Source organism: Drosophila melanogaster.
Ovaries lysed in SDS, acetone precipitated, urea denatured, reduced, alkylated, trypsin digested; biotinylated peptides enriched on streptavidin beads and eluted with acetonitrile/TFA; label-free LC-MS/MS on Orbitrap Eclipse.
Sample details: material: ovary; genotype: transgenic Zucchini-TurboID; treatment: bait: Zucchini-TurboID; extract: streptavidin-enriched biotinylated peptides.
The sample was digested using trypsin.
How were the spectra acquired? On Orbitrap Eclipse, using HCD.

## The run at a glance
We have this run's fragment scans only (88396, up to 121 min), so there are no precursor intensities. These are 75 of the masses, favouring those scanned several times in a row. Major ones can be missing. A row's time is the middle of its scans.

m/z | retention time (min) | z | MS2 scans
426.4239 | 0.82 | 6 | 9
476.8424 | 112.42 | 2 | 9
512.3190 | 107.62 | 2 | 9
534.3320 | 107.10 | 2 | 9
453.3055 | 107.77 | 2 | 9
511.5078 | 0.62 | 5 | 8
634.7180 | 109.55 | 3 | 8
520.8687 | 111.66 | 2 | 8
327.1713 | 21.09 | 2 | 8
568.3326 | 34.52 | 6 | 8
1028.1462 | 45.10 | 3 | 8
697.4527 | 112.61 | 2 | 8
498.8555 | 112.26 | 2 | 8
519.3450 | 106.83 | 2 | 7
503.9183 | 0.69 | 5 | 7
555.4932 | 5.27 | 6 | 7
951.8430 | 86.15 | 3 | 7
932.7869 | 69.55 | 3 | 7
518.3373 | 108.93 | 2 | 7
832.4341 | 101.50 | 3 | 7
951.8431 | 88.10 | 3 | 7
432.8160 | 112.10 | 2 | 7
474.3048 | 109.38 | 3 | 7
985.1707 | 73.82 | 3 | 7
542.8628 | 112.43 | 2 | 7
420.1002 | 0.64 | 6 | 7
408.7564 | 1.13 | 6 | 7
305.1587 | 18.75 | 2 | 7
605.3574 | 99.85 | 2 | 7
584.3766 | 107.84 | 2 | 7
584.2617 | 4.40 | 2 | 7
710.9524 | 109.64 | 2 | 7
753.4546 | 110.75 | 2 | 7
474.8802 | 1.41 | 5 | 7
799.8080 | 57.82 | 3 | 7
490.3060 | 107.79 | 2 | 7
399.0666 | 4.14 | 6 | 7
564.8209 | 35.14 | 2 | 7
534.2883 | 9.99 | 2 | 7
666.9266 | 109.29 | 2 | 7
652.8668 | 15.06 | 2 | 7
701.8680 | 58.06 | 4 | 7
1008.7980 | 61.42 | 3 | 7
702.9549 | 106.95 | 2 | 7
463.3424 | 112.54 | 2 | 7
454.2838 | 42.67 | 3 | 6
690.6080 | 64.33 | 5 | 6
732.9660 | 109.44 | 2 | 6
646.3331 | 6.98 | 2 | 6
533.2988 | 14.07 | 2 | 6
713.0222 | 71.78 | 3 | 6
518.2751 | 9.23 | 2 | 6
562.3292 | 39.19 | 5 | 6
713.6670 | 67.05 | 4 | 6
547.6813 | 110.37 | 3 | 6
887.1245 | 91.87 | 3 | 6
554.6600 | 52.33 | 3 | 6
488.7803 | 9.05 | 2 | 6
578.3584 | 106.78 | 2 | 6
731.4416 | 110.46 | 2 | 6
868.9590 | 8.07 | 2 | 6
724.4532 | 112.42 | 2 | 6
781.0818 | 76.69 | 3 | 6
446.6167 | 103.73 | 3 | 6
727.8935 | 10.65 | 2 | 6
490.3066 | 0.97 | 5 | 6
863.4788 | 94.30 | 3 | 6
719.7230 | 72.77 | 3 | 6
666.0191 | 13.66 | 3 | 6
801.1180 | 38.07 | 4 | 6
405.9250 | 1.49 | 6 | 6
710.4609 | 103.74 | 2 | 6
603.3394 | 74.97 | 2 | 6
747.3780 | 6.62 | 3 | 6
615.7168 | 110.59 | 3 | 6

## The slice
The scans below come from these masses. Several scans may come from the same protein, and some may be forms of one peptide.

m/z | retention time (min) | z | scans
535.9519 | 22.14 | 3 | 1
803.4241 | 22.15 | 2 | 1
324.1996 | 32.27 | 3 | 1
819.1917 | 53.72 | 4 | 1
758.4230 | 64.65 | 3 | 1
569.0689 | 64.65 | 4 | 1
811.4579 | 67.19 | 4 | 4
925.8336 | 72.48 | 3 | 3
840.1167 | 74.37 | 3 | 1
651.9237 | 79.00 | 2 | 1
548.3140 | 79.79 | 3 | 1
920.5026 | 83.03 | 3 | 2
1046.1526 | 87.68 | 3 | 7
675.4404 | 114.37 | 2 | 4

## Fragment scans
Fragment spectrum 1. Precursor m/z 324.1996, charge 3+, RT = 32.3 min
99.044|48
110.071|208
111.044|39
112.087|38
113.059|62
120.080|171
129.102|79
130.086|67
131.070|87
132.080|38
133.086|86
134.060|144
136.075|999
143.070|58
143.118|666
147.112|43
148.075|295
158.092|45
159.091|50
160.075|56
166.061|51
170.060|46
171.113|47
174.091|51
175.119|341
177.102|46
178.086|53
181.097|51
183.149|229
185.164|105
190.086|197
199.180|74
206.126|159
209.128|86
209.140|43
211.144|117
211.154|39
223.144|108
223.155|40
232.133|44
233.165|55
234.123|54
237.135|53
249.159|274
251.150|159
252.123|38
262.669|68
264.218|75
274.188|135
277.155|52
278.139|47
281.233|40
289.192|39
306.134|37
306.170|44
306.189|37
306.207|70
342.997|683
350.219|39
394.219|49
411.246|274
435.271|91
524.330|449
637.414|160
Fragment assignments:
136.075 Imm-Y
143.118 a2
524.330 y4
175.119 y1
411.246 y3
249.159 LY-28 internal
110.071 Imm-H
637.414 y5
251.150 LH internal
206.126 y3^2
274.188 y2
262.669 y4^2
237.135 HV internal
277.155 LY internal
394.219 y3-17
171.113 b2
158.092 y1-17
209.140 HV-28 internal
223.155 LH-28 internal
350.219 LHV internal
112.087 Imm-R-17
Candidate sequences:
1) GLYLLHVR [very strong, 99%]
Protein: Nuclear pore complex protein Nup154 (Nup154, Q9V463)

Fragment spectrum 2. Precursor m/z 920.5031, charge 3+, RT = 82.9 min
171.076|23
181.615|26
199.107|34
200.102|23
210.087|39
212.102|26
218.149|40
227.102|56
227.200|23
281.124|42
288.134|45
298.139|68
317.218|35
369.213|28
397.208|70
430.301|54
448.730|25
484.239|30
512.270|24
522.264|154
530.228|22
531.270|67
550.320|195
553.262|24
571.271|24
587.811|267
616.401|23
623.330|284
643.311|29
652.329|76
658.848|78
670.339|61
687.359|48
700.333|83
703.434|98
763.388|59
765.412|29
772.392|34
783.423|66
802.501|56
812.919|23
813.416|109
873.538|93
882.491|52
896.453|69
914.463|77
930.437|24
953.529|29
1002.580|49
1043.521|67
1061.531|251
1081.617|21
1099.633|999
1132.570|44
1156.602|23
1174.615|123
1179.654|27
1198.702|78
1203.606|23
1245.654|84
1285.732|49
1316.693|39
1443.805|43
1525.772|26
Fragment assignments:
1099.633 y11
1061.531 b10
550.320 y11^2
1174.615 b11
813.416 b8
703.434 y7
873.538 y9
1245.654 b12
700.333 b7
1198.702 y12
914.463 b9
397.208 VPEA internal
896.453 b9-18
298.139 PEA internal
1043.521 b10-18
802.501 y8
227.102 PE internal
430.301 y4
1002.580 y10
1285.732 y13
1443.805 y15
218.149 y2
1316.693 b13
317.218 y3
199.107 PE-28 internal
484.239 PEAVS internal
643.311 b6
512.270 b5
571.271 PEAVSS internal
1156.602 b11-18
200.102 AAG internal
616.401 y6
530.228 PDSVM internal
1081.617 y11-18
Candidate sequences:
1) IPDSVMGITFLAAGTSVPEAVSSVIVAK [strong, 95%]
Protein: Zydeco, isoform F (zyd, Q5LJX8)

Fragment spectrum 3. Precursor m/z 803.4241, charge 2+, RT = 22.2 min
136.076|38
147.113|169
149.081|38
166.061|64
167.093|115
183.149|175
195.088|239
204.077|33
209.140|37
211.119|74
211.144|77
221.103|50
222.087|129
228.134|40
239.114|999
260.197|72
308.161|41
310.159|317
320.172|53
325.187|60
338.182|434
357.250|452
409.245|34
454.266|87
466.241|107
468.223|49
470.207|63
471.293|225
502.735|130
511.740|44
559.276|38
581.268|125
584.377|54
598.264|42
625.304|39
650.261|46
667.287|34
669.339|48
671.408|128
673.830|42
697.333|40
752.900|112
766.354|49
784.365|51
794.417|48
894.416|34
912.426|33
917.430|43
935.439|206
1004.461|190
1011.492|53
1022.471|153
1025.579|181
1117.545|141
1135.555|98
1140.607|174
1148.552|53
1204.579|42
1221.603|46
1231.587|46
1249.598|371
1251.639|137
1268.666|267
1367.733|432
Fragment assignments:
239.114 b2
357.250 y3
338.182 b3
1367.733 y10
1249.598 b9
1268.666 y9
471.293 y4
935.439 b6
1004.461 b7-18
1025.579 y7
183.149 PL-28 internal
1140.607 y8
147.113 y1
1022.471 b7
1117.545 b8-18
1251.639 y9-17
502.735 b7-18^2
671.408 y6
581.268 b5
752.900 y11^2
466.241 b4
1135.555 b8
454.266 y4-17
211.144 PL internal
211.119 a2
260.197 y2
470.207 DK(bio) internal
325.187 INP internal
584.377 y5
320.172 b3-18
221.103 b2-18
468.223 b6^2
669.339 K(bio)SIN internal
794.417 parent-18^2
1221.603 a9
1231.587 b9-18
511.740 b7^2
917.430 b6-18
598.264 QDK(bio) internal
673.830 b10^2
697.333 VQDK(bio) internal
228.134 VQ internal
625.304 b9^2
559.276 b8-18^2
Candidate sequences:
1) THVQDK(bio)SINPLK [strong, 90%]
Protein: Nuclear pore complex protein Nup154 (Nup154, Q9V463)

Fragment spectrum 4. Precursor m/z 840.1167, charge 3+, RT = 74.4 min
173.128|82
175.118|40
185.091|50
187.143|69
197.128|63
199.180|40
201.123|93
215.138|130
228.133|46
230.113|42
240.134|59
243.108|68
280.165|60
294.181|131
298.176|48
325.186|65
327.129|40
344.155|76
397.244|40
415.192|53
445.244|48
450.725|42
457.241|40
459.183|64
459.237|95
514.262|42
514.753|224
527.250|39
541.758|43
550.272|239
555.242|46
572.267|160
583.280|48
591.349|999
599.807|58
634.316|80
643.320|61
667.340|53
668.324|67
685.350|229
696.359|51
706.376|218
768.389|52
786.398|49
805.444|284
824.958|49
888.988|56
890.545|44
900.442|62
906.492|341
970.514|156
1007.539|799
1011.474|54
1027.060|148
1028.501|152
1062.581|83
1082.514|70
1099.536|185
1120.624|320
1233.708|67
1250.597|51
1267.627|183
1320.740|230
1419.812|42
Fragment assignments:
591.349 y5
1007.539 y9
906.492 y8
1120.624 y10
805.444 y7
1320.740 y12
685.350 b6
706.376 y6
1099.536 b10
1267.627 b12-18
572.267 b5
1028.501 b9
294.181 y2
215.138 b2
201.123 SL internal
173.128 SL-28 internal
344.155 TQN internal
1082.514 b10-17
187.143 a2
243.108 QN internal
668.324 b6-17
1233.708 y11
325.186 b3-18
459.183 TQND internal
197.128 b2-18
900.442 b8
280.165 PSI-18 internal
1011.474 b9-17
415.192 TNQA internal
667.340 b6-18
768.389 b7-18
185.091 PS internal
786.398 b7
445.244 PSIF internal
298.176 PSI internal
555.242 b5-17
1419.812 y13
230.113 TQ internal
457.241 b4
Candidate sequences:
1) ITQNDITNQAVSLITTVDPSIFK [very strong, 99%]
Protein: Nuclear pore complex protein Nup154 (Nup154, Q9V463)

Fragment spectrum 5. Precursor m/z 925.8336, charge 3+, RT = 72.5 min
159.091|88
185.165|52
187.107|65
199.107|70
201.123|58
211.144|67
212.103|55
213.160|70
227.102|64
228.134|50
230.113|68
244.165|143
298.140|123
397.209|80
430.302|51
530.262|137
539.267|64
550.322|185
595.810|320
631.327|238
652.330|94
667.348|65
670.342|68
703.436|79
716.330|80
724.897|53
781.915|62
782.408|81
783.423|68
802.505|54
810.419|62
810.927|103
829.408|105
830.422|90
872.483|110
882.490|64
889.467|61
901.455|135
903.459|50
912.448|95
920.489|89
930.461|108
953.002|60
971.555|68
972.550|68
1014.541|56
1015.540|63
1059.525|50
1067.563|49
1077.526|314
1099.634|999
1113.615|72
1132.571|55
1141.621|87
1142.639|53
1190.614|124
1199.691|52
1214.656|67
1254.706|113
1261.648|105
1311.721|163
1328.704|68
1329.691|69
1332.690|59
Relative to scan 2, the neutral mass is about 15.99 Da heavier. The peaks in common include that scan's y4, y7, y8, y11 and y11^2. Shifted by that mass: that scan's b7 to 716.330, b8 to 829.408, b9 to 930.461, b10 to 1077.526, b11 to 1190.614.
Fragment assignments:
1099.634 y11
1077.526 b10
550.322 y11^2
1190.614 b11
298.140 PEA internal
930.461 b9
829.408 b8
1261.648 b12
912.448 b9-18
652.330 b7-64
397.209 VPEA internal
716.330 b7
703.436 y7
230.113 AGT internal
211.144 b2
1332.690 b13
201.123 y2-17
212.103 AGT-18 internal
802.505 y8
430.302 y4
1059.525 b10-18
Candidate sequences:
1) IPDSVM(ox)GITFLAAGTSVPEAVSSVIVAK [strong, 90%]
Protein: Zydeco, isoform F (zyd, Q5LJX8)

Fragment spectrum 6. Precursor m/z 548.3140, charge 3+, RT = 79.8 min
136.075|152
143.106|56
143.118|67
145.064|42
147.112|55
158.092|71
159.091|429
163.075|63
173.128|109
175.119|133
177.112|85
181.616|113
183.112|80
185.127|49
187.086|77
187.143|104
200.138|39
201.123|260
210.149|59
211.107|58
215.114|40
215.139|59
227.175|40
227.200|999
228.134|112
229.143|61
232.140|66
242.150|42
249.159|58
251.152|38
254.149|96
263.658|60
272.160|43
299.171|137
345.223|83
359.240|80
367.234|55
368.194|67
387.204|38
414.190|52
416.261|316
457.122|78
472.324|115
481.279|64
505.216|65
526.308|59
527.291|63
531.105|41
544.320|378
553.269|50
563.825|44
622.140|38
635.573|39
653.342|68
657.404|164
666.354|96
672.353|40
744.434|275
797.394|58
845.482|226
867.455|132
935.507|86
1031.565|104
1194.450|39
Fragment assignments:
159.091 Imm-W
544.320 y5
416.261 y4
744.434 y7
201.123 LS internal
845.482 y8
657.404 y6
299.171 b3
175.119 y1
228.134 b2
173.128 LS-28 internal
1031.565 y9
254.149 ALS-18 internal
345.223 y3
183.112 LS-18 internal
158.092 y1-17
232.140 y2
481.279 b5-18
527.291 y5-17
211.107 b2-17
185.127 AL internal
563.825 y10-18^2
272.160 ALS internal
242.150 LQ internal
215.114 y2-17
200.138 a2
387.204 SLW internal
Candidate sequences:
1) LNALSLWTSLQALGR [very strong, 99%]
Protein: Pyridoxal-dependent decarboxylase domain-containing protein 1 (Dmel\CG1486, Q9VRG8)

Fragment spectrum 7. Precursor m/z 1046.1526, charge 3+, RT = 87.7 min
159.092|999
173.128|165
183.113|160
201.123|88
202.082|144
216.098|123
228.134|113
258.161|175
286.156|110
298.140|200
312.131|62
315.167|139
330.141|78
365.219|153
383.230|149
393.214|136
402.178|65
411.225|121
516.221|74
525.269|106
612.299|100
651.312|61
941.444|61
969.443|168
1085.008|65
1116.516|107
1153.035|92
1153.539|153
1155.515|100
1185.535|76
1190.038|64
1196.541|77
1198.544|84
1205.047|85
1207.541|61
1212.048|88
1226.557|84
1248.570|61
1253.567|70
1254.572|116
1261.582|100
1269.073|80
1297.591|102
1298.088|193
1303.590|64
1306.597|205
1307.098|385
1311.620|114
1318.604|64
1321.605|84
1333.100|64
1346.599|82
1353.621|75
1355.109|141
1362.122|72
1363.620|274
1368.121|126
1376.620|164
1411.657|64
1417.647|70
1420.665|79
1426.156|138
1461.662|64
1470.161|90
Fragment assignments: no ion series assigned
Candidate sequences: no confident match

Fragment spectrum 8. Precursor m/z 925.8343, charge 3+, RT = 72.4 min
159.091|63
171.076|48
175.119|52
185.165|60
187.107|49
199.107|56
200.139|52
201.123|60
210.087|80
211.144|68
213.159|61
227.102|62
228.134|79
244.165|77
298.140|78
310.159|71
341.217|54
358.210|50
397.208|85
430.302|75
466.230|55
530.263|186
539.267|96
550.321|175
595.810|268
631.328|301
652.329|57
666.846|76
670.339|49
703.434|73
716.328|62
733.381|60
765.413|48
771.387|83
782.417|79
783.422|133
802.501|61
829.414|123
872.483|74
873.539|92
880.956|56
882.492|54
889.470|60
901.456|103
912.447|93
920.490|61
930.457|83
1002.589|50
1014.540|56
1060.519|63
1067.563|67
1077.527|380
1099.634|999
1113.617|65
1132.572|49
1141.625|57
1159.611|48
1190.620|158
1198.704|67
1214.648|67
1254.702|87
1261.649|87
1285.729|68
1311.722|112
The same precursor as scan 5 and at about the same time. Shared peaks include scan 5's b10, b11, b12, y4, y7, y8, y11 and y11^2.
Fragment assignments:
1099.634 y11
1077.527 b10
550.321 y11^2
1190.620 b11
829.414 b8
912.447 b9-18
873.539 y9
1261.649 b12
397.208 VPEA internal
930.457 b9
298.140 PEA internal
430.302 y4
703.434 y7
211.144 b2
1285.729 y13
1198.704 y12
716.328 b7
227.102 PE internal
213.159 VI internal
802.501 y8
201.123 y2-17
185.165 VI-28 internal
652.329 b7-64
199.107 PE-28 internal
200.139 y2-18
1002.589 y10
187.107 SV internal
765.413 b8-64
Candidate sequences:
1) IPDSVM(ox)GITFLAAGTSVPEAVSSVIVAK [very strong, 98%]
Protein: Zydeco, isoform F (zyd, Q5LJX8)

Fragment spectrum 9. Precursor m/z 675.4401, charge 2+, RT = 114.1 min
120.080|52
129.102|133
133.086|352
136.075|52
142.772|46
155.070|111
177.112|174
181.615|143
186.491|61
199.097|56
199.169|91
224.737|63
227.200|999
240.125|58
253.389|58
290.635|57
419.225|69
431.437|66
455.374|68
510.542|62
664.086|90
Fragment assignments: no ion series assigned
Candidate sequences: unknown

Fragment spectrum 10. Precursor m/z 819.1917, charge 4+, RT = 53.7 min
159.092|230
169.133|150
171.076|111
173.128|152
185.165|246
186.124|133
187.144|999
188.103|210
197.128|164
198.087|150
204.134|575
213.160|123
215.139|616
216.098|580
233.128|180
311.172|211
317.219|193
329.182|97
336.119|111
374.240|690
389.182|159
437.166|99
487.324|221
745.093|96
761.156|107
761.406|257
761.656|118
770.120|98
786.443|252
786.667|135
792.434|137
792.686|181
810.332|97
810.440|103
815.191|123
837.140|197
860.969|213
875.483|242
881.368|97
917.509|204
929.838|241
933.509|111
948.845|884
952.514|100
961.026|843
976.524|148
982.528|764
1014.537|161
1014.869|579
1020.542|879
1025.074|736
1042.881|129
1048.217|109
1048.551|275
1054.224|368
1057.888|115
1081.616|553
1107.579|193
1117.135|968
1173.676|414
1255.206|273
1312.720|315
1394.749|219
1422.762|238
Fragment assignments:
187.144 a2
1117.135 y22^2
948.845 y27^3
1020.542 y10
961.026 y19^2
982.528 y28^3
1025.074 y20^2
374.240 y4
215.139 b2
216.098 TN internal
204.134 y2
1081.616 y21^2
1173.676 y23^2
1054.224 y30^3
1312.720 y25^2
1255.206 y24^2
786.443 y8
875.483 y25^3
929.838 y26^3
1422.762 y27^2
487.324 y5
860.969 y17^2
311.172 b3-18
188.103 TN-28 internal
917.509 y18^2
837.140 y24^3
1107.579 y11
317.219 y3
197.128 b2-18
198.087 TN-18 internal
186.124 y2-18
933.509 y9
336.119 GYD internal
810.440 y16^2
952.514 y19-17^2
437.166 TGYD internal
329.182 b3
745.093 y22^3
Candidate sequences:
1) LTNTGYDYLALKSLTLRGSVSSFGNQIGIGK [very strong, 99%]
Protein: Serine/threonine-protein kinase RIO2 (CG11859-RA, C4XVF4)

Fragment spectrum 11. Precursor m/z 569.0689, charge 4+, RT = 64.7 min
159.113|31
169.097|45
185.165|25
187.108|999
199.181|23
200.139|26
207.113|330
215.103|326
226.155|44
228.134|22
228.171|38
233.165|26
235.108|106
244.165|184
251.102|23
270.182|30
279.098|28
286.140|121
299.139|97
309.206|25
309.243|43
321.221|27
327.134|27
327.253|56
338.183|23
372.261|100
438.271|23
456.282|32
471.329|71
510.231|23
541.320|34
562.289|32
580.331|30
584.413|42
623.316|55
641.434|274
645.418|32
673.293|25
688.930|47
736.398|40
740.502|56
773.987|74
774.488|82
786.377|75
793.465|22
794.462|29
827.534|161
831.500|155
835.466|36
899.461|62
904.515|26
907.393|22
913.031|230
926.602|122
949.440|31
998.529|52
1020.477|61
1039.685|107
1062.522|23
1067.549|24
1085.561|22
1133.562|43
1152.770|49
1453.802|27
Fragment assignments:
187.108 a2
207.113 AY-28 internal
215.103 b2
641.434 y6
913.031 y17^2
244.165 y2
827.534 y8
831.500 y16^2
926.602 y9
286.140 b3
1039.685 y10
235.108 AY internal
372.261 y3
299.139 YY-28 internal
774.488 y15^2 13C
773.987 y15^2
471.329 y4
740.502 y7
1152.770 y11
688.930 y13^2
226.155 y2-18
584.413 y5
228.171 VK internal
645.418 y12^2
270.182 VGL internal
279.098 YD internal
327.134 YY internal
321.221 y6^2
904.515 y17-17^2
338.183 LSH internal
251.102 YD-28 internal
Candidate sequences:
1) DVAYYDGLSHLIVSVGLVKPK [very strong, 99%]
Protein: Nuclear pore complex protein Nup154 (Nup154, Q9V463)

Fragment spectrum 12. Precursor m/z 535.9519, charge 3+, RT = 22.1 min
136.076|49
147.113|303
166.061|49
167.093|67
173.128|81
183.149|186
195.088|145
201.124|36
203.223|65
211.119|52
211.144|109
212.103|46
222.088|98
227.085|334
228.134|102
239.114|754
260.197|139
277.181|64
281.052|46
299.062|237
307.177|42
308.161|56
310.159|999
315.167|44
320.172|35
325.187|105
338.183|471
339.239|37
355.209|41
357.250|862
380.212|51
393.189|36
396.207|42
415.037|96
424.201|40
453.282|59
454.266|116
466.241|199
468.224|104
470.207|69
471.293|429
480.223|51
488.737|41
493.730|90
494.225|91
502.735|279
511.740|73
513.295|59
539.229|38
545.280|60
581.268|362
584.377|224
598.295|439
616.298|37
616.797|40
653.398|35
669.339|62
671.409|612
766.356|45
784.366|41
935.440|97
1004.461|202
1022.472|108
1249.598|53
Same neutral mass as scan 3, at another charge and at about the same time. Shared peaks include that scan's b7^2, b9, y1, y2, y3, y4, y5 and y6.
Fragment assignments:
357.250 y3
239.114 b2
671.409 y6
338.183 b3
471.293 y4
581.268 b5
147.113 y1
502.735 b7-18^2
584.377 y5
1004.461 b7-18
466.241 b4
183.149 PL-28 internal
260.197 y2
454.266 y4-17
211.144 PL internal
1022.472 b7
325.187 INP internal
468.224 b6^2
228.134 VQ internal
935.440 b6
173.128 SI-28 internal
511.740 b7^2
470.207 DK(bio) internal
669.339 K(bio)SIN internal
513.295 y7^2
453.282 y4-18
1249.598 b9
211.119 a2
480.223 HVQD internal
212.103 NP internal
315.167 SIN internal
616.797 b9-17^2
339.239 y3-18
616.298 b9-18^2
201.124 SI internal
320.172 b3-18
653.398 y6-18
Candidate sequences:
1) THVQDK(bio)SINPLK [strong, 90%]
Protein: Nuclear pore complex protein Nup154 (Nup154, Q9V463)

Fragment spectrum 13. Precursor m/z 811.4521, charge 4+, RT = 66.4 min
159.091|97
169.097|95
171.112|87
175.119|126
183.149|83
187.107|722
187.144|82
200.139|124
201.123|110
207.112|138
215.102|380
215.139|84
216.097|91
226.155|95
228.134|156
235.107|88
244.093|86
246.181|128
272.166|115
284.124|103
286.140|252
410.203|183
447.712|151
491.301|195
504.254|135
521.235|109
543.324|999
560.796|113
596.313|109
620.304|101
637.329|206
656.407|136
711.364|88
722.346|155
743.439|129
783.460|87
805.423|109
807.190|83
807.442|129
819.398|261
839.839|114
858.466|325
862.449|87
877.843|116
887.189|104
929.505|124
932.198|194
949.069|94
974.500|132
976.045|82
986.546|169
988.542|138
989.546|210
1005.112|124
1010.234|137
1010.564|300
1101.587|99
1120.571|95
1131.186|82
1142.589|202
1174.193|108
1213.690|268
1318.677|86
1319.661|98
Compared with scan 11, this peptide measures about 969.53 Da heavier. The peaks in common include scan 11's b2 and b3. Shifted by that mass: that scan's y2 to 1213.690 (y11 here).
Fragment assignments:
187.107 a2
215.102 b2
1010.564 y28^3 13C
1213.690 y11
286.140 b3
932.198 y26^3
986.546 y27^3
988.542 y9
1010.234 y28^3
807.442 parent-17^4 13C
246.181 y2
1005.112 y19^2
877.843 y25^3
807.190 parent-17^4
Candidate sequences:
1) DVAYYDGLSHLIVSVGLVKPKPGVFVQDVK [strong, 90%]
Protein: Nuclear pore complex protein Nup154 (Nup154, Q9V463)

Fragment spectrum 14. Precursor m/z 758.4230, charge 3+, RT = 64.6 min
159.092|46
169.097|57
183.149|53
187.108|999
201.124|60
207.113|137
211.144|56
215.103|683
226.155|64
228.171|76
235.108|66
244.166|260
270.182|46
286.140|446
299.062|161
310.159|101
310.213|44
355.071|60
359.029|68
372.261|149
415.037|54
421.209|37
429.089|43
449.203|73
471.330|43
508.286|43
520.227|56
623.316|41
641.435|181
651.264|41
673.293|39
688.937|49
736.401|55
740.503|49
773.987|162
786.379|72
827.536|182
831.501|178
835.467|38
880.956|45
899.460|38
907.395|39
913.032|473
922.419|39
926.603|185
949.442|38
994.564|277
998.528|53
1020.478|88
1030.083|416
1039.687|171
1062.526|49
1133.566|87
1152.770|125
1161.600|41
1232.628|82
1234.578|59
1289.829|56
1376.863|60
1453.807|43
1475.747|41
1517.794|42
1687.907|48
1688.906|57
Same neutral mass as scan 11, at another charge and at about the same time. The peaks in common include scan 11's y8, y9, y10, y11, y13^2, y15^2, y16^2 and y17^2.
Fragment assignments:
187.108 a2
215.103 b2
913.032 y17^2
286.140 b3
1030.083 y19^2
994.564 y18^2
244.166 y2
926.603 y9
827.536 y8
641.435 y6
831.501 y16^2
1039.687 y10
773.987 y15^2
372.261 y3
207.113 AY-28 internal
1152.770 y11
228.171 VK internal
449.203 b4
235.108 AY internal
226.155 y2-18
1376.863 y13
201.124 LS internal
1234.578 b11
1289.829 y12
688.937 y13^2
740.503 y7
270.182 VGL internal
471.330 y4
421.209 a4
Candidate sequences:
1) DVAYYDGLSHLIVSVGLVKPK [very strong, 99%]
Protein: Nuclear pore complex protein Nup154 (Nup154, Q9V463)

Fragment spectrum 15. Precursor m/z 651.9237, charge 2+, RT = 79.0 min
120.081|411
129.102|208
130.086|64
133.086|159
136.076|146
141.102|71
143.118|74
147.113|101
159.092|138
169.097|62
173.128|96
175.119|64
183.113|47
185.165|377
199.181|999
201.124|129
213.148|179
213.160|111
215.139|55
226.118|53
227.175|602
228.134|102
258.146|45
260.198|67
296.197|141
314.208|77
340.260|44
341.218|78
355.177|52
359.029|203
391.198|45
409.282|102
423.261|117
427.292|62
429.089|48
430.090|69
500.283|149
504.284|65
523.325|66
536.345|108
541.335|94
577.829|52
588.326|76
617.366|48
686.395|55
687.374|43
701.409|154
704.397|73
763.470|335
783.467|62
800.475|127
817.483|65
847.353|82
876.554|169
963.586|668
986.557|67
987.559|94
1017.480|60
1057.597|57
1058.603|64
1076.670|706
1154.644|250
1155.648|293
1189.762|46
Fragment assignments:
199.181 a2
1076.670 y9
963.586 y8
227.175 b2
763.470 y6
129.102 y1-18
876.554 y7
136.076 Imm-Y
296.197 IIS-18 internal
201.124 IS internal
423.261 y3
536.345 y4
228.134 IN internal
409.282 b4-18
147.113 y1
173.128 IS-28 internal
341.218 LIN internal
314.208 IIS internal
260.198 y2
504.284 INLY internal
130.086 y1-17
427.292 b4
183.113 IS-18 internal
1189.762 y10
391.198 NLY internal
340.260 b3
Candidate sequences:
1) LIISLINLYLK [very strong, 99%]
Protein: Nuclear pore complex protein Nup154 (Nup154, Q9V463)

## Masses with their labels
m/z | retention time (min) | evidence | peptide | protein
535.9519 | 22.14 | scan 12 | THVQDK(bio)SINPLK | Nup154
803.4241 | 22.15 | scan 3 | THVQDK(bio)SINPLK | Nup154
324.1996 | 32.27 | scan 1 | GLYLLHVR | Nup154
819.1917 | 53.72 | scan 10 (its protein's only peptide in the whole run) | LTNTGYDYLALKSLTLRGSVSSFGNQIGIGK | Serine/threonine-protein kinase RIO2 (C4XVF4) (rests on one peptide)
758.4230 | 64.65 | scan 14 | DVAYYDGLSHLIVSVGLVKPK | Nup154
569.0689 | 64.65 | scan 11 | DVAYYDGLSHLIVSVGLVKPK | Nup154
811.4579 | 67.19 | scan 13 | DVAYYDGLSHLIVSVGLVKPKPGVFVQDVK | Nup154
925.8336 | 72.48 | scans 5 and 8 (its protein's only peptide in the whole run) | IPDSVM(ox)GITFLAAGTSVPEAVSSVIVAK | zyd (rests on one peptide)
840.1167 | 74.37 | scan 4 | ITQNDITNQAVSLITTVDPSIFK | Nup154
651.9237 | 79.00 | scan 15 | LIISLINLYLK | Nup154
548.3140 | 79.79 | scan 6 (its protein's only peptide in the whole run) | LNALSLWTSLQALGR | Pyridoxal-dependent decarboxylase domain-containing protein 1 (Q9VRG8) (rests on one peptide)
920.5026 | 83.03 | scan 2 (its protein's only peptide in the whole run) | IPDSVMGITFLAAGTSVPEAVSSVIVAK | zyd (rests on one peptide)
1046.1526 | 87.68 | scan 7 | unknown | -
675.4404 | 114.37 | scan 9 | unknown | -

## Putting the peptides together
- Scans 1, 3, 4, 11, 12, 13, 14 and 15: 6 peptides of Nuclear pore complex protein Nup154 (Nup154, Q9V463). These scans cover residues 122-151, 296-318, 391-398, 819-829 and 972-983 of its 1365 residues.